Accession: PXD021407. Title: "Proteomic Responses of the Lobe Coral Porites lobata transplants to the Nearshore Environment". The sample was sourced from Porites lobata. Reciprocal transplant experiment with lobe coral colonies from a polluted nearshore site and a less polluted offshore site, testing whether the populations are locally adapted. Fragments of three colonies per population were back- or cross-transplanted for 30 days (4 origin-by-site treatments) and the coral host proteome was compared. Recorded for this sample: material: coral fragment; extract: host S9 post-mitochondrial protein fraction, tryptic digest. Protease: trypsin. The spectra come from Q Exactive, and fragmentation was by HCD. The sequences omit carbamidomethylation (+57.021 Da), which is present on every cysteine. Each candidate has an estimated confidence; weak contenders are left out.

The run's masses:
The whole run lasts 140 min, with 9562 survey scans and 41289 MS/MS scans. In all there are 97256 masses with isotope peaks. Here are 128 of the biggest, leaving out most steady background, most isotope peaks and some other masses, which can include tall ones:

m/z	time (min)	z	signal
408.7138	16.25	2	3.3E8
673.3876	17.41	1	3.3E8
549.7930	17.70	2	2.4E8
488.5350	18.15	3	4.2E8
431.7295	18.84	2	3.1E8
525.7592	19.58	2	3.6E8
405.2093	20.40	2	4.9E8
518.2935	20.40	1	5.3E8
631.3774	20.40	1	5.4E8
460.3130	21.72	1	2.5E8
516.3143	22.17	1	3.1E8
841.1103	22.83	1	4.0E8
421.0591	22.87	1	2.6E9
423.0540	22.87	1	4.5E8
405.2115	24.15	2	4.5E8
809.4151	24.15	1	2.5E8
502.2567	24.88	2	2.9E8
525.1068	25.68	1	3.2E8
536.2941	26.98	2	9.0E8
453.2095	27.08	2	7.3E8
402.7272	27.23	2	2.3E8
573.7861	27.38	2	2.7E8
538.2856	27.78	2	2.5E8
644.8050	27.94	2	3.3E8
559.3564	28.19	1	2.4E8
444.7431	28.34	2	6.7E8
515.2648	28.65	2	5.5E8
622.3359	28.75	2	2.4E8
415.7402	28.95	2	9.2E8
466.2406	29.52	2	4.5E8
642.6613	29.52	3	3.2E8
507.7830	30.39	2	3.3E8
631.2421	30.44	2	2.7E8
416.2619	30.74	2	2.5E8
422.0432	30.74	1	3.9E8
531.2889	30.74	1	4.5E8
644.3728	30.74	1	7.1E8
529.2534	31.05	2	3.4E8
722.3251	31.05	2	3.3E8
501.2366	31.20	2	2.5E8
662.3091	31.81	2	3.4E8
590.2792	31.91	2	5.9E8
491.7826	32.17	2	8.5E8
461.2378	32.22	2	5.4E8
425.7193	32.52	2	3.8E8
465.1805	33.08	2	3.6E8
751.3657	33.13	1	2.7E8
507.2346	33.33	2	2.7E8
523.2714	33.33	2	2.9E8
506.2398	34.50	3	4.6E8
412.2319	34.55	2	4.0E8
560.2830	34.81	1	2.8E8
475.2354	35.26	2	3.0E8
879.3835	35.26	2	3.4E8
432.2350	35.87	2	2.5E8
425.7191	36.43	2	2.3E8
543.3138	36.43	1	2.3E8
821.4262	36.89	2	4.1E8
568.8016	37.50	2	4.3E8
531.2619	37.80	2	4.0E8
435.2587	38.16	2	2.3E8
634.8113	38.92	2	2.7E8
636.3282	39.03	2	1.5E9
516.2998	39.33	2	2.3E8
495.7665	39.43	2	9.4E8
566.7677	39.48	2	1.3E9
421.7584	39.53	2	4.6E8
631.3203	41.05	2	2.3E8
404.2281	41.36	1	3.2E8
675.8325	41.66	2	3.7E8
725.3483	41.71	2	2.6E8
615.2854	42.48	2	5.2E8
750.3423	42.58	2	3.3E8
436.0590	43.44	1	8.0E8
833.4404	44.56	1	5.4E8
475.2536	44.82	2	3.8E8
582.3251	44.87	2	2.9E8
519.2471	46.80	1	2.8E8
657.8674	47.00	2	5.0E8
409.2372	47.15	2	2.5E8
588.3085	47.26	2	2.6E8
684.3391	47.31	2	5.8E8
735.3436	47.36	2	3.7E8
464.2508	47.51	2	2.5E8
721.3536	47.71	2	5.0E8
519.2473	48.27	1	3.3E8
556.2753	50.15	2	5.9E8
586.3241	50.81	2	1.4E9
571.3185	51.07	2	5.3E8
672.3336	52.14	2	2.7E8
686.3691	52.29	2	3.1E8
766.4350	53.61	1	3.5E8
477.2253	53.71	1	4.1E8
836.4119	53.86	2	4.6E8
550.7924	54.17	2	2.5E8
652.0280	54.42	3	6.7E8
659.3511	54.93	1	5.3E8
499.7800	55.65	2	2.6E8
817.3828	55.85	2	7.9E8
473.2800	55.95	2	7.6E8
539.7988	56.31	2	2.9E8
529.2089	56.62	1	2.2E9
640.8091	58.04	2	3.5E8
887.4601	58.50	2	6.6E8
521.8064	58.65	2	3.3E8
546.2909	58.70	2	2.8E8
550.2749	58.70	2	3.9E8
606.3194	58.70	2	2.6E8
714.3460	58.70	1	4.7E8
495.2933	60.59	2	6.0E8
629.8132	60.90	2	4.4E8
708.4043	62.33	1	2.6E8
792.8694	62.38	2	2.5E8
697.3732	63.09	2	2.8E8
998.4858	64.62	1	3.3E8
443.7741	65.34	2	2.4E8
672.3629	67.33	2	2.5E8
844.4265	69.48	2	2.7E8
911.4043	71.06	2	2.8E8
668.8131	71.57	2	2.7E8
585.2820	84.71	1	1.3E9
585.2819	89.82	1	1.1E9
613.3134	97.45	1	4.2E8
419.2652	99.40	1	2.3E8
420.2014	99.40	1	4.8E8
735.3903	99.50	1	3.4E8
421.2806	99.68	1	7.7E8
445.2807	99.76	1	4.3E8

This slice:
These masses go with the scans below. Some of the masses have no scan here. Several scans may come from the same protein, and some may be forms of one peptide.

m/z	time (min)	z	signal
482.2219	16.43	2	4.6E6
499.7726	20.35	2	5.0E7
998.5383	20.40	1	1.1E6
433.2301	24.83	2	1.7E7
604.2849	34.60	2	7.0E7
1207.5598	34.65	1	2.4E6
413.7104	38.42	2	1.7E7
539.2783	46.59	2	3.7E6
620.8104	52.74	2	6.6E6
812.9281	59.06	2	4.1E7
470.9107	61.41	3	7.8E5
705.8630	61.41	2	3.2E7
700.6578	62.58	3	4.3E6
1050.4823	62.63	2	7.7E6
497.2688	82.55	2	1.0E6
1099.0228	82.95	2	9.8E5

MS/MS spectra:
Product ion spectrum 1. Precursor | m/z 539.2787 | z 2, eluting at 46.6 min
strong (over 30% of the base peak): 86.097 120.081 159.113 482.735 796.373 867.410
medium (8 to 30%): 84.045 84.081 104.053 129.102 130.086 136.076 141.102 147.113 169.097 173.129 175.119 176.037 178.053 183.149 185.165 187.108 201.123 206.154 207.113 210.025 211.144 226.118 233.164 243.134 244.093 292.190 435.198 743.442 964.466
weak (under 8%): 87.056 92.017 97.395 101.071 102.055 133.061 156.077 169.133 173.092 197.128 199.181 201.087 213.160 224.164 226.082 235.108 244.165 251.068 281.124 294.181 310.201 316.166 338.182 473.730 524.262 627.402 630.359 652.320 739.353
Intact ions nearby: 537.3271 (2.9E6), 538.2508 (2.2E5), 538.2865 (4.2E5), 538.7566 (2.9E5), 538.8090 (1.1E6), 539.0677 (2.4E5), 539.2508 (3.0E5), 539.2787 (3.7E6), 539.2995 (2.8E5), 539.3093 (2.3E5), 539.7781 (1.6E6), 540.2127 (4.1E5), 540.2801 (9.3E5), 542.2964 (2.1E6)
Candidates, best first:
#1 LPAGSQWYR (99%)
Source protein: Alpha-glucosidase (PLOB_00004535, A0ABN8N9R5)
Annotation: immonium L/I 86.097 | y8++ 482.735 | y7+ 867.410 | y6+ 796.373 | immonium Y 136.076 | a2+ 183.149 | y1+ 175.119 | b2+ 211.144 | y8+ 964.466 | internal PAG 226.118 | immonium Q-NH3 84.045 | immonium Q 101.071 | y3+ 524.262 | y5+ 739.353 | y8-H2O++ 473.730 | y4+ 652.320 | y2+ 338.182

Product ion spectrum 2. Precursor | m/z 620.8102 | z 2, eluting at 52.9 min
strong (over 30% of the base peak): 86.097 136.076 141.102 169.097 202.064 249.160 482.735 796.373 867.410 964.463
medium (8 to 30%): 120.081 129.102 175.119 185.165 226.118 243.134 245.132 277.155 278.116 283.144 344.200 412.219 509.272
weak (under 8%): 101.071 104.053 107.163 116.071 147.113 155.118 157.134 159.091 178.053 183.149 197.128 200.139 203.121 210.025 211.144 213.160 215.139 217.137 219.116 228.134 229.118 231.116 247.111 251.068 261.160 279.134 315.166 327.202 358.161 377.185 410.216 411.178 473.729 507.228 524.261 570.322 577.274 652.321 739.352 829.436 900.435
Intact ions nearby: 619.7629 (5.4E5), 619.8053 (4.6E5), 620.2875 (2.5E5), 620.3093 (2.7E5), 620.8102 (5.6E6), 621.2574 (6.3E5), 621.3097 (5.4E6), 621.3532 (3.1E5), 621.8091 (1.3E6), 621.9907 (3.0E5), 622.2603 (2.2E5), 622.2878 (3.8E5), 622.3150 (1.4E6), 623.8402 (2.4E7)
Relative to scan 1, the neutral mass is about 163.06 Da heavier. Shared peaks include that scan's y1+, y3+, y4+, y5+, y6+, y7+, y8+ and y8++.
Candidates, best first:
#1 YLPAGSQWYR (99%)
Source protein: Alpha-glucosidase (PLOB_00004535, A0ABN8N9R5)
Annotation: y8++ 482.735 | immonium Y 136.076 | a2+ 249.160 | y8+ 964.463 | y6+ 796.373 | immonium L/I 86.097 | y7+ 867.410 | internal PA-CO 141.102 | internal PA 169.097 | b2+ 277.155 | y1+ 175.119 | internal PAG 226.118 | y3+ 524.261 | y8-H2O++ 473.729 | y5+ 739.352 | y4+ 652.321 | immonium W 159.091 | internal LP 211.144 | internal LP-CO 183.149 | immonium Q 101.071

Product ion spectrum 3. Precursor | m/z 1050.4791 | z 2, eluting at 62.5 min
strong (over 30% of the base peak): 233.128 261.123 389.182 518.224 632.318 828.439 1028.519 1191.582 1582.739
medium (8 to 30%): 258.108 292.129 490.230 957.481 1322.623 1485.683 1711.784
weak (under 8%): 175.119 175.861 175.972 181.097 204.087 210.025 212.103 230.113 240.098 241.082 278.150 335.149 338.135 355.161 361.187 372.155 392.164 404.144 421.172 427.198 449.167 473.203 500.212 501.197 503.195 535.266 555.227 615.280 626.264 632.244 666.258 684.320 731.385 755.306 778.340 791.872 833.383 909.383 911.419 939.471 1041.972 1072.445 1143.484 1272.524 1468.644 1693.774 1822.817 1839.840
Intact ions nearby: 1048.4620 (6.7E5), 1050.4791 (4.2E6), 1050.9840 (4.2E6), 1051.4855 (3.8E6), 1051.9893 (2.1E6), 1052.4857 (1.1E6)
Candidates, best first:
#1 PYQEPYMYAEPVPSICR (99%)
Source protein: Alpha-glucosidase (PLOB_00004535, A0ABN8N9R5)
Annotation: y13+ 1582.739 | y7+ 828.439 | b4+ 518.224 | b3+ 389.182 | y5+ 632.318 | b2+ 261.123 | y10+ 1191.582 | a2+ 233.128 | y9+ 1028.519 | internal QE 258.108 | y8+ 957.481 | y14+ 1711.784 | y11+ 1322.623 | a4+ 490.230 | internal YQ 292.129 | y12+ 1485.683 | internal PYMYAE 755.306 | b4-NH3+ 501.197 | internal YQE 421.172 | b7+ 909.383 | b10+ 1272.524 | y2+ 335.149 | b6+ 778.340 | b5+ 615.280 | y1+ 175.119 | internal QE-H2O 240.098 | b8+ 1072.445 | y13++ 791.872 | internal QE-CO 230.113 | internal PYM 392.164 | y15-NH3+ 1822.817 | b9+ 1143.484 | internal PYMY 555.227 | y15+ 1839.840 | y15-H2O++ 911.419 | a3+ 361.187 | y14-H2O+ 1693.774 | b12+ 1468.644 | internal PYMYA 626.264 | precursor-NH3++ 1041.972 | y4+ 535.266 | b4-H2O+ 500.212 | b3-NH3+ 372.155 | y8-H2O+ 939.471 | y6+ 731.385 | internal QEP 355.161

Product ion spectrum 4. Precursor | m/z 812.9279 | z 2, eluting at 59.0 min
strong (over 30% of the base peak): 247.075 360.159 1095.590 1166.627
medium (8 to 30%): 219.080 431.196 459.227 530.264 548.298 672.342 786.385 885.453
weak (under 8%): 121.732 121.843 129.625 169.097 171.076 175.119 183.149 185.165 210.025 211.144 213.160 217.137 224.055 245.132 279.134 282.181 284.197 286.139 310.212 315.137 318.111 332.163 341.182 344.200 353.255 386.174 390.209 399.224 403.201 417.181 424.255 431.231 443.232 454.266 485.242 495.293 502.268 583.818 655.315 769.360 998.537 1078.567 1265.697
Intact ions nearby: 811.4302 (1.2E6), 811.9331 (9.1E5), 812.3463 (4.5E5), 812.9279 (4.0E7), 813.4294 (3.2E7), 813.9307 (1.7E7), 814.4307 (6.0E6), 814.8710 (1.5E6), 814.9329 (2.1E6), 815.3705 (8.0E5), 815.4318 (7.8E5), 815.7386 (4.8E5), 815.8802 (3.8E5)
Candidates, best first:
#1 DMLVAPIVNPGQTNR (99%)
Source protein: Alpha-glucosidase (PLOB_00004535, A0ABN8N9R5)
Annotation: y10+ 1095.590 | b3+ 360.159 | b2+ 247.075 | y11+ 1166.627 | y6+ 672.342 | b4+ 459.227 | y7+ 786.385 | a2+ 219.080 | y10++ 548.298 | y8+ 885.453 | b5+ 530.264 | y12+ 1265.697 | internal PI 211.144 | internal PI-CO 183.149 | y11++ 583.818 | y9+ 998.537 | internal LV 213.160 | internal ML 245.132 | a5+ 502.268 | a4+ 431.231 | internal PIVN 424.255 | internal LV-CO 185.165 | internal PIV 310.212 | internal API 282.181 | internal AP 169.097 | a3+ 332.163 | internal MLV 344.200 | internal LVA 284.197 | y8++ 443.232 | y10-NH3+ 1078.567 | y3+ 390.209 | internal ML-CO 217.137 | y6-NH3+ 655.315 | y7-NH3+ 769.360 | y1+ 175.119

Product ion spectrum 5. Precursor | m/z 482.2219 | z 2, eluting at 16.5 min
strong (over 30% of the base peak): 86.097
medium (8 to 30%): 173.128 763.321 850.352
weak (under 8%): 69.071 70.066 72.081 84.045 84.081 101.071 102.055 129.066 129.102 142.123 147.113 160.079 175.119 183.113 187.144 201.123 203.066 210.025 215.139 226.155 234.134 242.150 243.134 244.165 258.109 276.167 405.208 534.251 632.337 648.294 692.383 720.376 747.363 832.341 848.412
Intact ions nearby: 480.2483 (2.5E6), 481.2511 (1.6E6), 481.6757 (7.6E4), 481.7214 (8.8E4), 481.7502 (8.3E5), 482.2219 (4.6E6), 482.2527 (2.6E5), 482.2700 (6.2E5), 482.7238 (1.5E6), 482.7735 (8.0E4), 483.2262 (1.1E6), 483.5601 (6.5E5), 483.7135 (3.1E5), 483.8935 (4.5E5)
Candidates, best first:
#1 ISDNEETR (99%)
Source protein: Alpha-glucosidase (PLOB_00004535, A0ABN8N9R5)
Annotation: immonium L/I 86.097 | y7+ 850.352 | a2+ 173.128 | y6+ 763.321 | b2+ 201.123 | y2+ 276.167 | y5+ 648.294 | y1+ 175.119 | y3+ 405.208 | immonium E 102.055 | y4+ 534.251 | y7-H2O+ 832.341 | immonium E-H2O 84.045 | b2-H2O+ 183.113 | internal SD 203.066

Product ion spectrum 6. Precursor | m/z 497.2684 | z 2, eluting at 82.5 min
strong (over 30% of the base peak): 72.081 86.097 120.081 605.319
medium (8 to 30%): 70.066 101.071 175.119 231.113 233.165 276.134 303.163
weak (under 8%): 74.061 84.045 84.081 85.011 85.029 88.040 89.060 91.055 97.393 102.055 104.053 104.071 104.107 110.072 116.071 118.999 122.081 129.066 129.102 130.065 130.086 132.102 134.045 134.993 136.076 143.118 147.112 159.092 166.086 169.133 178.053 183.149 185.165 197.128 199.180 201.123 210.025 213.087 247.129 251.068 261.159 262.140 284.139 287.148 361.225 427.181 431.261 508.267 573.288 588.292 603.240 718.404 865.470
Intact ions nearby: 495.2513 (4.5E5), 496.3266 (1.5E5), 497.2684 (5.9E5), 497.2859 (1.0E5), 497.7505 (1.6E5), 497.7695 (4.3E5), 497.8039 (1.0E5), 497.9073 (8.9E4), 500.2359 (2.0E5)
Candidates, best first:
#1 GAFLPWFR (95%)
Source protein: Alpha-glucosidase (PLOB_00004535, A0ABN8N9R5)
Annotation: immonium F 120.081 | immonium L/I 86.097 | y4+ 605.319 | b3+ 276.134 | immonium P 70.066 | y4++ 303.163 | internal FL-CO 233.165 | a2+ 101.071 | y1+ 175.119 | y5+ 718.404 | b2+ 129.066 | internal PW 284.139 | immonium W 159.092 | y6+ 865.470 | y3+ 508.267 | y4-NH3+ 588.292 | internal FL 261.159

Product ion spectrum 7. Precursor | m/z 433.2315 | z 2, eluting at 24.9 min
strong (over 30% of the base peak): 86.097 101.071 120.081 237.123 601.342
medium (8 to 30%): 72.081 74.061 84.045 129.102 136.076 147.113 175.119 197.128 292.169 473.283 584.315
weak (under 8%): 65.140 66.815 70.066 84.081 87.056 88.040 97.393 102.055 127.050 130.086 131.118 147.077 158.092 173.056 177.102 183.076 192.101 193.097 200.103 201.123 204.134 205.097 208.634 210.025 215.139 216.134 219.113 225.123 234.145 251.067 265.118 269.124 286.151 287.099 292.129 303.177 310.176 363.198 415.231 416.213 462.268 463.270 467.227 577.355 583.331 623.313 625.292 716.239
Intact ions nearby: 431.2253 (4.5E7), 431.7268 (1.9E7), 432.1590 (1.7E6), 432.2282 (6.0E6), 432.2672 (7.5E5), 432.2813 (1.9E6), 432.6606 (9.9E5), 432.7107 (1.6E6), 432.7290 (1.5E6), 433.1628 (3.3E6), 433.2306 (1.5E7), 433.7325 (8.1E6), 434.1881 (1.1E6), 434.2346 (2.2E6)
Candidates, best first:
#1 TYQGLQR (95%)
Source protein: Alpha-glucosidase (PLOB_00004535, A0ABN8N9R5)
Annotation: a2+ 237.123 | immonium L/I 86.097 | y5+ 601.342 | immonium Q 101.071 | y4+ 473.283 | immonium Y 136.076 | y1+ 175.119 | a1+ 74.061 | immonium Q-NH3 84.045 | y5-NH3+ 584.315 | b2+ 265.118 | internal YQ 292.129 | y2-NH3+ 286.151 | y2+ 303.177 | y1-NH3+ 158.092

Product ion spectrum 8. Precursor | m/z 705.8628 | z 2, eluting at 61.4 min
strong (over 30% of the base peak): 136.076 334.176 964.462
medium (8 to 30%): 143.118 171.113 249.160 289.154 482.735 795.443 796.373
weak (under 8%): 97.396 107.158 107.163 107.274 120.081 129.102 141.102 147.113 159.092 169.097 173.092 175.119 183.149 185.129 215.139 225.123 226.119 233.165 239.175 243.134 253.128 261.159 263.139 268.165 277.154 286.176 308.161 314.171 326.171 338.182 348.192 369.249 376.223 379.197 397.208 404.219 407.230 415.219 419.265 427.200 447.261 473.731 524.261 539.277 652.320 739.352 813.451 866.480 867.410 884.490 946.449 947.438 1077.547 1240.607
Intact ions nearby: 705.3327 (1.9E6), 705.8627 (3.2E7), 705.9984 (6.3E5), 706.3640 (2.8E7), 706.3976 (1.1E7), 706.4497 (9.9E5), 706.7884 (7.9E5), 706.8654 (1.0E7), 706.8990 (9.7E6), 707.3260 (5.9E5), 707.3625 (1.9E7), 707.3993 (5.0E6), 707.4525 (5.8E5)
Against scan 2, this peptide measures about 170.11 Da heavier. Recurring here: scan 2's y1+, y3+, y4+, y5+, y6+, y7+, y8+ and y8++. Shifted by that mass: scan 2's b2+ to 447.261 (b4+ here).
Candidates, best first:
#1 AVYLPAGSQWYR (99%)
Source protein: Alpha-glucosidase (PLOB_00004535, A0ABN8N9R5)
Annotation: y8+ 964.462 | immonium Y 136.076 | b3+ 334.176 | y8++ 482.735 | b2+ 171.113 | a2+ 143.118 | internal YL-CO 249.160 | y6+ 796.373 | y7+ 867.410 | y9+ 1077.547 | y10+ 1240.607 | internal PA 169.097 | a4+ 419.265 | internal YL 277.154 | internal PA-CO 141.102 | y8-H2O+ 946.449 | y8-NH3+ 947.438 | b4+ 447.261 | y9++ 539.277 | y5+ 739.352 | immonium W 159.092 | y1+ 175.119 | internal PAG 226.119 | y2+ 338.182 | internal VY 263.139 | y4+ 652.320 | y3+ 524.261 | y8-H2O++ 473.731 | internal VYL 376.223

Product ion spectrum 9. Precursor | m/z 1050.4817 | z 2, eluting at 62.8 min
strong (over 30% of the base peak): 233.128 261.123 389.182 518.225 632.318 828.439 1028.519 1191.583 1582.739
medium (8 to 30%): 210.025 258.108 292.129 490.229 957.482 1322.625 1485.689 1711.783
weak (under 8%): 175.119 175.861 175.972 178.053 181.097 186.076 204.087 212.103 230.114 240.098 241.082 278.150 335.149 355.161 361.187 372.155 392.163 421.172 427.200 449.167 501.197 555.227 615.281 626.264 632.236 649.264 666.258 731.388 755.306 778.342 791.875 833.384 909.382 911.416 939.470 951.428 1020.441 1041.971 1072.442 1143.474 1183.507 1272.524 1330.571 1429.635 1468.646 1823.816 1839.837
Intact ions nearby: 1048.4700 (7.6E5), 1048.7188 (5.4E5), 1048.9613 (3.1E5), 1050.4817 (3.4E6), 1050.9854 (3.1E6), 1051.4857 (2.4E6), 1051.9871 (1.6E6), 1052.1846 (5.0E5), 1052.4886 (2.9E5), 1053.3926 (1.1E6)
Same precursor as scan 3 and at about the same time. Shared peaks include that scan's y9+, y10+, y11+, y12+, y13+, y13++, y14+ and y15+.
Candidates, best first:
#1 PYQEPYMYAEPVPSICR (99%)
Source protein: Alpha-glucosidase (PLOB_00004535, A0ABN8N9R5)
Annotation: y13+ 1582.739 | y7+ 828.439 | b4+ 518.225 | b3+ 389.182 | y5+ 632.318 | y10+ 1191.583 | b2+ 261.123 | a2+ 233.128 | y9+ 1028.519 | internal QE 258.108 | y8+ 957.482 | y14+ 1711.783 | y11+ 1322.625 | internal YQ 292.129 | a4+ 490.229 | y12+ 1485.689 | internal PYMYAE 755.306 | internal YQE 421.172 | y2+ 335.149 | y1+ 175.119 | b10+ 1272.524 | b4-NH3+ 501.197 | b7+ 909.382 | b5+ 615.281 | internal QE-CO 230.114 | internal PYM 392.163 | internal PYMYA 626.264 | internal QE-H2O 240.098 | b6+ 778.342 | y15-H2O++ 911.416 | y15+ 1839.837 | a3+ 361.187 | b8+ 1072.442 | y13++ 791.875 | b9+ 1143.474 | precursor-NH3++ 1041.971 | b12+ 1468.646 | internal PYMY 555.227 | b3-NH3+ 372.155 | internal QEP 355.161 | y8-H2O+ 939.470 | y6+ 731.388

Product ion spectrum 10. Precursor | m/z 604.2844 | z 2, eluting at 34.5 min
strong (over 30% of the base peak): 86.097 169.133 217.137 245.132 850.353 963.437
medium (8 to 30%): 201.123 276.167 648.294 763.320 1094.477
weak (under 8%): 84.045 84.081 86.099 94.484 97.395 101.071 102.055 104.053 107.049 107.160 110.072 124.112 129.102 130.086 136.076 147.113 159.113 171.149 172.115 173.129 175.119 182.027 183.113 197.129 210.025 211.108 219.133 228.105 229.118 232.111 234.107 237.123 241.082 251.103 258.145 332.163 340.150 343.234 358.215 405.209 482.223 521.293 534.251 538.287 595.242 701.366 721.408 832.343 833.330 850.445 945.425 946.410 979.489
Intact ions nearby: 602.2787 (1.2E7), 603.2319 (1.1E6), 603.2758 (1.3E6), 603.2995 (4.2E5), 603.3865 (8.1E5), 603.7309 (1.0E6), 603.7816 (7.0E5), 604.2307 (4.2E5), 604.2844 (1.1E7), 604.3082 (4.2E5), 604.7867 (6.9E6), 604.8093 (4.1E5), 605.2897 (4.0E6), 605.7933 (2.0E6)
Relative to scan 5, this peptide measures about 244.12 Da heavier. The peaks in common include scan 5's y1+, y2+, y3+, y4+, y5+, y6+ and y7+.
Candidates, best first:
#1 IMISDNEETR (99%)
Source protein: Alpha-glucosidase (PLOB_00004535, A0ABN8N9R5)
Annotation: a2+ 217.137 | immonium L/I 86.097 | y7+ 850.353 | b2+ 245.132 | y8+ 963.437 | y5+ 648.294 | y6+ 763.320 | internal IS 201.123 | y9+ 1094.477 | y2+ 276.167 | y1+ 175.119 | immonium M 104.053 | internal IS-H2O 183.113 | y3+ 405.209 | internal IS-CO 173.129 | immonium E 102.055 | y4+ 534.251 | y8-H2O+ 945.425 | immonium E-H2O 84.045 | b3+ 358.215 | y8-NH3+ 946.410 | y7-H2O+ 832.343 | y7-NH3+ 833.330 | y8++ 482.223 | internal MIS 332.163

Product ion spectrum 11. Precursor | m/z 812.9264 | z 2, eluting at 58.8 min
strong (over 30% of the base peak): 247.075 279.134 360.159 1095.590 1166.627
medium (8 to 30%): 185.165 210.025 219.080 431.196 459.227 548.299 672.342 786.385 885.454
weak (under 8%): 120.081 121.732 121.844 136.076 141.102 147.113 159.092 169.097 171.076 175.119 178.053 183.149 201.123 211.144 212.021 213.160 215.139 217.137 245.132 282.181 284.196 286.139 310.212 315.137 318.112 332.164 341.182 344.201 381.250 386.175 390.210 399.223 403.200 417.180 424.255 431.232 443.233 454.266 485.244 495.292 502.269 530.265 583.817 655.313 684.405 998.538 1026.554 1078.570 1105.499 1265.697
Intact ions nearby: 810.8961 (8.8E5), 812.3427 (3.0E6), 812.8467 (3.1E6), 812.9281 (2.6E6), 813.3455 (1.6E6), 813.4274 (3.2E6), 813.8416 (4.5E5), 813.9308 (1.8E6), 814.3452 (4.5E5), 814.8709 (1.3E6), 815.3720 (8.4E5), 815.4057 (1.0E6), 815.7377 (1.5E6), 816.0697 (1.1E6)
The same precursor as scan 4 and at about the same time. Shared peaks include scan 4's y8+, y8++, y9+, y10+, y10++, y11+, y11++ and y12+.
Candidates, best first:
#1 DMLVAPIVNPGQTNR (99%)
Source protein: Alpha-glucosidase (PLOB_00004535, A0ABN8N9R5)
Annotation: y10+ 1095.590 | b2+ 247.075 | b3+ 360.159 | y11+ 1166.627 | y6+ 672.342 | b4+ 459.227 | y7+ 786.385 | a2+ 219.080 | y8+ 885.454 | y10++ 548.299 | internal LV-CO 185.165 | internal LV 213.160 | internal PI 211.144 | internal PI-CO 183.149 | y12+ 1265.697 | b5+ 530.265 | y11++ 583.817 | internal ML 245.132 | internal PIVN 424.255 | internal PIV 310.212 | y9+ 998.538 | internal AP 169.097 | internal LVA 284.196 | y1+ 175.119 | a5+ 502.269 | y10-NH3+ 1078.570 | a4+ 431.232 | internal ML-CO 217.137 | y3+ 390.210 | internal API 282.181 | y8++ 443.233 | internal AP-CO 141.102 | internal MLV 344.201 | y6-NH3+ 655.313 | a3+ 332.164 | internal LVAP 381.250

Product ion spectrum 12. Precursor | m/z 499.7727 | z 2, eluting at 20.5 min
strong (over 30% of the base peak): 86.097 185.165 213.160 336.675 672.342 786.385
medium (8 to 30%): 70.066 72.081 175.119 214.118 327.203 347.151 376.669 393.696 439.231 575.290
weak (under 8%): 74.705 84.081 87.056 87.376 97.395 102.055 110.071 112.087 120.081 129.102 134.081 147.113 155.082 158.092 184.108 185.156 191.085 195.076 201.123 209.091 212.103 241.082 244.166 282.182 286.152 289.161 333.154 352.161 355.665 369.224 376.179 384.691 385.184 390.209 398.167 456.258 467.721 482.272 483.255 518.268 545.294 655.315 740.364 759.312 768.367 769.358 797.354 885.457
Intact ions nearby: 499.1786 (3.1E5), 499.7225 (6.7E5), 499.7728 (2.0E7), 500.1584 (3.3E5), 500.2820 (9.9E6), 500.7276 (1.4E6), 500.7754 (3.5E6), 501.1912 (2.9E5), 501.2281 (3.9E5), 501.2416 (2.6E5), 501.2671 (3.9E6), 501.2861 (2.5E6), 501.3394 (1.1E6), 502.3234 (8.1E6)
Compared with scan 11, the neutral mass is about 626.31 Da lighter. Shared peaks include scan 11's y1+, y3+, y6+, y7+ and y8+.
Candidates, best first:
#1 IVNPGQTNR (99%)
Source protein: Alpha-glucosidase (PLOB_00004535, A0ABN8N9R5)
Annotation: immonium L/I 86.097 | a2+ 185.165 | y6+ 672.342 | b2+ 213.160 | y6++ 336.675 | y7+ 786.385 | y1+ 175.119 | immonium V 72.081 | y5+ 575.290 | immonium P 70.066 | b3+ 327.203 | y7++ 393.696 | internal VN 214.118 | y7-NH3++ 385.184 | immonium N 87.056 | y4+ 518.268 | y3+ 390.209 | internal NP 212.103 | y7-NH3+ 769.358 | internal PG 155.082 | y7-H2O++ 384.691 | y6-NH3+ 655.315 | internal NP-CO 184.108 | immonium R-NH3 112.087 | y2+ 289.161 | y1-NH3+ 158.092 | y8+ 885.457

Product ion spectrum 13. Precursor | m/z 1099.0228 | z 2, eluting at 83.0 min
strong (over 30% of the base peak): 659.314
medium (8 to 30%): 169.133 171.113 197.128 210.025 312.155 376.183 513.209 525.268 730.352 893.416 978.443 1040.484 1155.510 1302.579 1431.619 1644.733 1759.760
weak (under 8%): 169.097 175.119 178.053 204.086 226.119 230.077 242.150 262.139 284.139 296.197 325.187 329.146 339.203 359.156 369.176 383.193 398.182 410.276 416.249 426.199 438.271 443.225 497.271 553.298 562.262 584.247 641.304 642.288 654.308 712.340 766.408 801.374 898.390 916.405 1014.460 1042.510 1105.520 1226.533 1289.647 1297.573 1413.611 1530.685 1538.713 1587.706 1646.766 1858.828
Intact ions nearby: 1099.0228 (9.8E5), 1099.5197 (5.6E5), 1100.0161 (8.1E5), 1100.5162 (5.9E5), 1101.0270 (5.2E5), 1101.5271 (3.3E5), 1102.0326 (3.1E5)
Candidates, best first:
#1 LGAPVDGGVEFDFYAPWNDK (90%)
Source protein: Alpha-glucosidase (PLOB_00004535, A0ABN8N9R5)
Annotation: y5+ 659.314 | internal PVD 312.155 | y6+ 730.352 | internal PV-CO 169.133 | y17++ 978.443 | y11+ 1431.619 | y3+ 376.183 | y14+ 1644.733 | y10+ 1302.579 | y15+ 1759.760 | y8+ 1040.484 | y9+ 1155.510 | y7+ 893.416 | internal PV 197.128 | b2+ 171.113 | internal PWND 513.209 | internal PVDGGV 525.268 | y5-NH3+ 642.288 | y13+ 1587.706 | b6+ 553.298 | y12+ 1530.685 | internal PVDGG 426.199 | y2+ 262.139 | internal APVD 383.193 | b5+ 438.271 | internal PWN 398.182 | y5-H2O+ 641.304 | y4+ 562.262 | b4+ 339.203 | b3+ 242.150 | internal GAPV 325.187 | a5+ 410.276 | internal GAP 226.119 | y6-H2O+ 712.340 | internal PVDG 369.176 | internal AP 169.097 | internal ND 230.077 | y16+ 1858.828 | b15+ 1538.713 | internal PW 284.139 | internal VDGG 329.146 | b9+ 766.408 | y3-NH3+ 359.156 | y11-H2O+ 1413.611

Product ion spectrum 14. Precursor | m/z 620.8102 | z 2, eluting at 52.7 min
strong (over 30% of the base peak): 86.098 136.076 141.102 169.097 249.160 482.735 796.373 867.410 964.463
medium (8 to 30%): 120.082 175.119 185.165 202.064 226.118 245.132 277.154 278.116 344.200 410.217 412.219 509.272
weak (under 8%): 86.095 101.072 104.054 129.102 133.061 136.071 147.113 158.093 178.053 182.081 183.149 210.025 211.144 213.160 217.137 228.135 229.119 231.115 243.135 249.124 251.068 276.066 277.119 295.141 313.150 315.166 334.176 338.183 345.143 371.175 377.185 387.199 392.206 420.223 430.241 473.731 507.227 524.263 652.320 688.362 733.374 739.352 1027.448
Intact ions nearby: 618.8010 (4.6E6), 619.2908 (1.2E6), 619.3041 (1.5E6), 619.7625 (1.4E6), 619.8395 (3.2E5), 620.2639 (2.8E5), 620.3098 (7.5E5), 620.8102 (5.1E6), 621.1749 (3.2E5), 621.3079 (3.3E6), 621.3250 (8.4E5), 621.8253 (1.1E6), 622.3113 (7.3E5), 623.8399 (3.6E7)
Same precursor as scan 2 and at about the same time. Recurring here: that scan's y1+, y3+, y4+, y5+, y6+, y7+, y8+ and y8++.
Candidates, best first:
#1 YLPAGSQWYR (99%)
Source protein: Alpha-glucosidase (PLOB_00004535, A0ABN8N9R5)
Annotation: y8++ 482.735 | immonium Y 136.076 | a2+ 249.160 | y8+ 964.463 | y6+ 796.373 | y7+ 867.410 | immonium L/I 86.098 | internal PA-CO 141.102 | internal PA 169.097 | b2+ 277.154 | y1+ 175.119 | internal PAG 226.118 | internal LP-CO 183.149 | y5+ 739.352 | internal LP 211.144 | y8-H2O++ 473.731 | y3+ 524.263 | internal PAGS 313.150 | y4+ 652.320 | y2+ 338.183 | immonium Q 101.072 | y1-NH3+ 158.093

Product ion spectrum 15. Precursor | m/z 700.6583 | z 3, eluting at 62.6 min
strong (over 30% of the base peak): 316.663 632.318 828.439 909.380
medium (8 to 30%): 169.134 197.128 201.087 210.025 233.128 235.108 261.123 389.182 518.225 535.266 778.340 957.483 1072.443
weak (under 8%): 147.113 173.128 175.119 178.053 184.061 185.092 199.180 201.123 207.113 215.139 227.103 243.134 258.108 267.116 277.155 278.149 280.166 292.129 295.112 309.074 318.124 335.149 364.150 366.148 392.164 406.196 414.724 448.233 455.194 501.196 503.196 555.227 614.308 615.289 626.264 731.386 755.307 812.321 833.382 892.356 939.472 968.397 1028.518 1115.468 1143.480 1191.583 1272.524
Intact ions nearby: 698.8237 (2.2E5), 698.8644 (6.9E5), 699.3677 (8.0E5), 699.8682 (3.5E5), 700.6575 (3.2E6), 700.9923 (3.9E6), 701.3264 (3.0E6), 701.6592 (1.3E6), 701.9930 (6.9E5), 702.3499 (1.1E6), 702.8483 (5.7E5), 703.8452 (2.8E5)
The same neutral mass as scan 9, at another charge and at about the same time. Recurring here: scan 9's y1+, y2+, y5+, y6+, y7+, y8+, y9+ and y10+.
Candidates, best first:
#1 PYQEPYMYAEPVPSICR (99%)
Source protein: Alpha-glucosidase (PLOB_00004535, A0ABN8N9R5)
Annotation: y7+ 828.439 | y5+ 632.318 | b7+ 909.380 | y5++ 316.663 | internal PV-CO 169.134 | b4+ 518.225 | b6+ 778.340 | internal PV 197.128 | b3+ 389.182 | b8+ 1072.443 | internal YA 235.108 | a2+ 233.128 | y4+ 535.266 | internal AE 201.087 | y8+ 957.483 | b2+ 261.123 | internal YA-CO 207.113 | y9+ 1028.518 | internal PYMYAE 755.307 | internal YAE 364.150 | y6+ 731.386 | b10+ 1272.524 | b9+ 1143.480 | y1+ 175.119 | internal PYM 392.164 | internal QE 258.108 | y3+ 448.233 | b4-NH3+ 501.196 | internal SI 201.123 | y2+ 335.149 | y2-NH3+ 318.124 | internal PYMY 555.227 | y8-H2O+ 939.472 | internal PYMYA 626.264 | internal PS 185.092 | y10+ 1191.583 | b7-NH3+ 892.356 | internal SI-CO 173.128 | internal EP 227.103 | internal YM-CO 267.116 | y7++ 414.724 | internal YM 295.112 | internal YQ 292.129 | y5-H2O+ 614.308 | internal MYA 366.148

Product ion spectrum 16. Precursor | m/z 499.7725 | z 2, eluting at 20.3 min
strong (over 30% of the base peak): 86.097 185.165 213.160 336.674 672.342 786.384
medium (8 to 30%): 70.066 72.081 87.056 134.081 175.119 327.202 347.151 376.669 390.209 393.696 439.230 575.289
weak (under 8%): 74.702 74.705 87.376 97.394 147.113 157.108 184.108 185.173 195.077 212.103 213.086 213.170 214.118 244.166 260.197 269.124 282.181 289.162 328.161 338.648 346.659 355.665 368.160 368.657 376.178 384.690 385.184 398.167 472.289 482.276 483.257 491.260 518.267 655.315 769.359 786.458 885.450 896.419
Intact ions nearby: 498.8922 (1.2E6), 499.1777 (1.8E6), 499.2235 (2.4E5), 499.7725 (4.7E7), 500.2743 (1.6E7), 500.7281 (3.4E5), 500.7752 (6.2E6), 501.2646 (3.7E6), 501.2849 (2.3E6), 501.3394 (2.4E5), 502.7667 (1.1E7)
Same precursor as scan 12 and at about the same time. The peaks in common include scan 12's y3+, y4+, y5+, y6+, y6++, y7+, y7++ and y8+.
Candidates, best first:
#1 IVNPGQTNR (99%)
Source protein: Alpha-glucosidase (PLOB_00004535, A0ABN8N9R5)
Annotation: immonium L/I 86.097 | a2+ 185.165 | y6+ 672.342 | b2+ 213.160 | y6++ 336.674 | y7+ 786.384 | y1+ 175.119 | immonium V 72.081 | y5+ 575.289 | y7++ 393.696 | b3+ 327.202 | immonium P 70.066 | immonium N 87.056 | y3+ 390.209 | internal VN 214.118 | y4+ 518.267 | y7-H2O++ 384.690 | y7-NH3++ 385.184 | y8+ 885.450 | internal NP-CO 184.108 | y2+ 289.162 | y6-NH3+ 655.315 | internal NP 212.103 | y7-NH3+ 769.359 | internal NPG 269.124 | y6-NH3++ 328.161 | precursor-NH3++ 491.260 | y1-H2O+ 157.108

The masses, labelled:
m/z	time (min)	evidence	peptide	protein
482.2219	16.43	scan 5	ISDNEETR	Alpha-glucosidase (A0ABN8N9R5)
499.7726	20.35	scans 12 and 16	IVNPGQTNR	Alpha-glucosidase (A0ABN8N9R5)
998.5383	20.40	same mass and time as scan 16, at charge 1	IVNPGQTNR	Alpha-glucosidase (A0ABN8N9R5)
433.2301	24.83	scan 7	TYQGLQR	Alpha-glucosidase (A0ABN8N9R5)
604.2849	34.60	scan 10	IMISDNEETR	Alpha-glucosidase (A0ABN8N9R5)
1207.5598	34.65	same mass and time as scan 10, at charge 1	IMISDNEETR	Alpha-glucosidase (A0ABN8N9R5)
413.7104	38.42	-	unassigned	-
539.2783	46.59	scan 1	LPAGSQWYR	Alpha-glucosidase (A0ABN8N9R5)
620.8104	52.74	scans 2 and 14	YLPAGSQWYR	Alpha-glucosidase (A0ABN8N9R5)
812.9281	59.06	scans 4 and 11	DMLVAPIVNPGQTNR	Alpha-glucosidase (A0ABN8N9R5)
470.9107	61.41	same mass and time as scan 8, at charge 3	AVYLPAGSQWYR	Alpha-glucosidase (A0ABN8N9R5)
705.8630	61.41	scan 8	AVYLPAGSQWYR	Alpha-glucosidase (A0ABN8N9R5)
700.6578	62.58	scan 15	PYQEPYMYAEPVPSICR	Alpha-glucosidase (A0ABN8N9R5)
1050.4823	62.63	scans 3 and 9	PYQEPYMYAEPVPSICR	Alpha-glucosidase (A0ABN8N9R5)
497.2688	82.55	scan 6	GAFLPWFR	Alpha-glucosidase (A0ABN8N9R5)
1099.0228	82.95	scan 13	LGAPVDGGVEFDFYAPWNDK	Alpha-glucosidase (A0ABN8N9R5)

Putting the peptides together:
- Scans 1, 2, 3, 4, 5, 6, 7, 8, 9, 10, 11, 12, 13, 14, 15 and 16: 11 peptides of Alpha-glucosidase (PLOB_00004535, A0ABN8N9R5). These scans cover residues 501-510, 538-544, 626-633, 642-658, 730-756 and 764-783 of its 953 residues.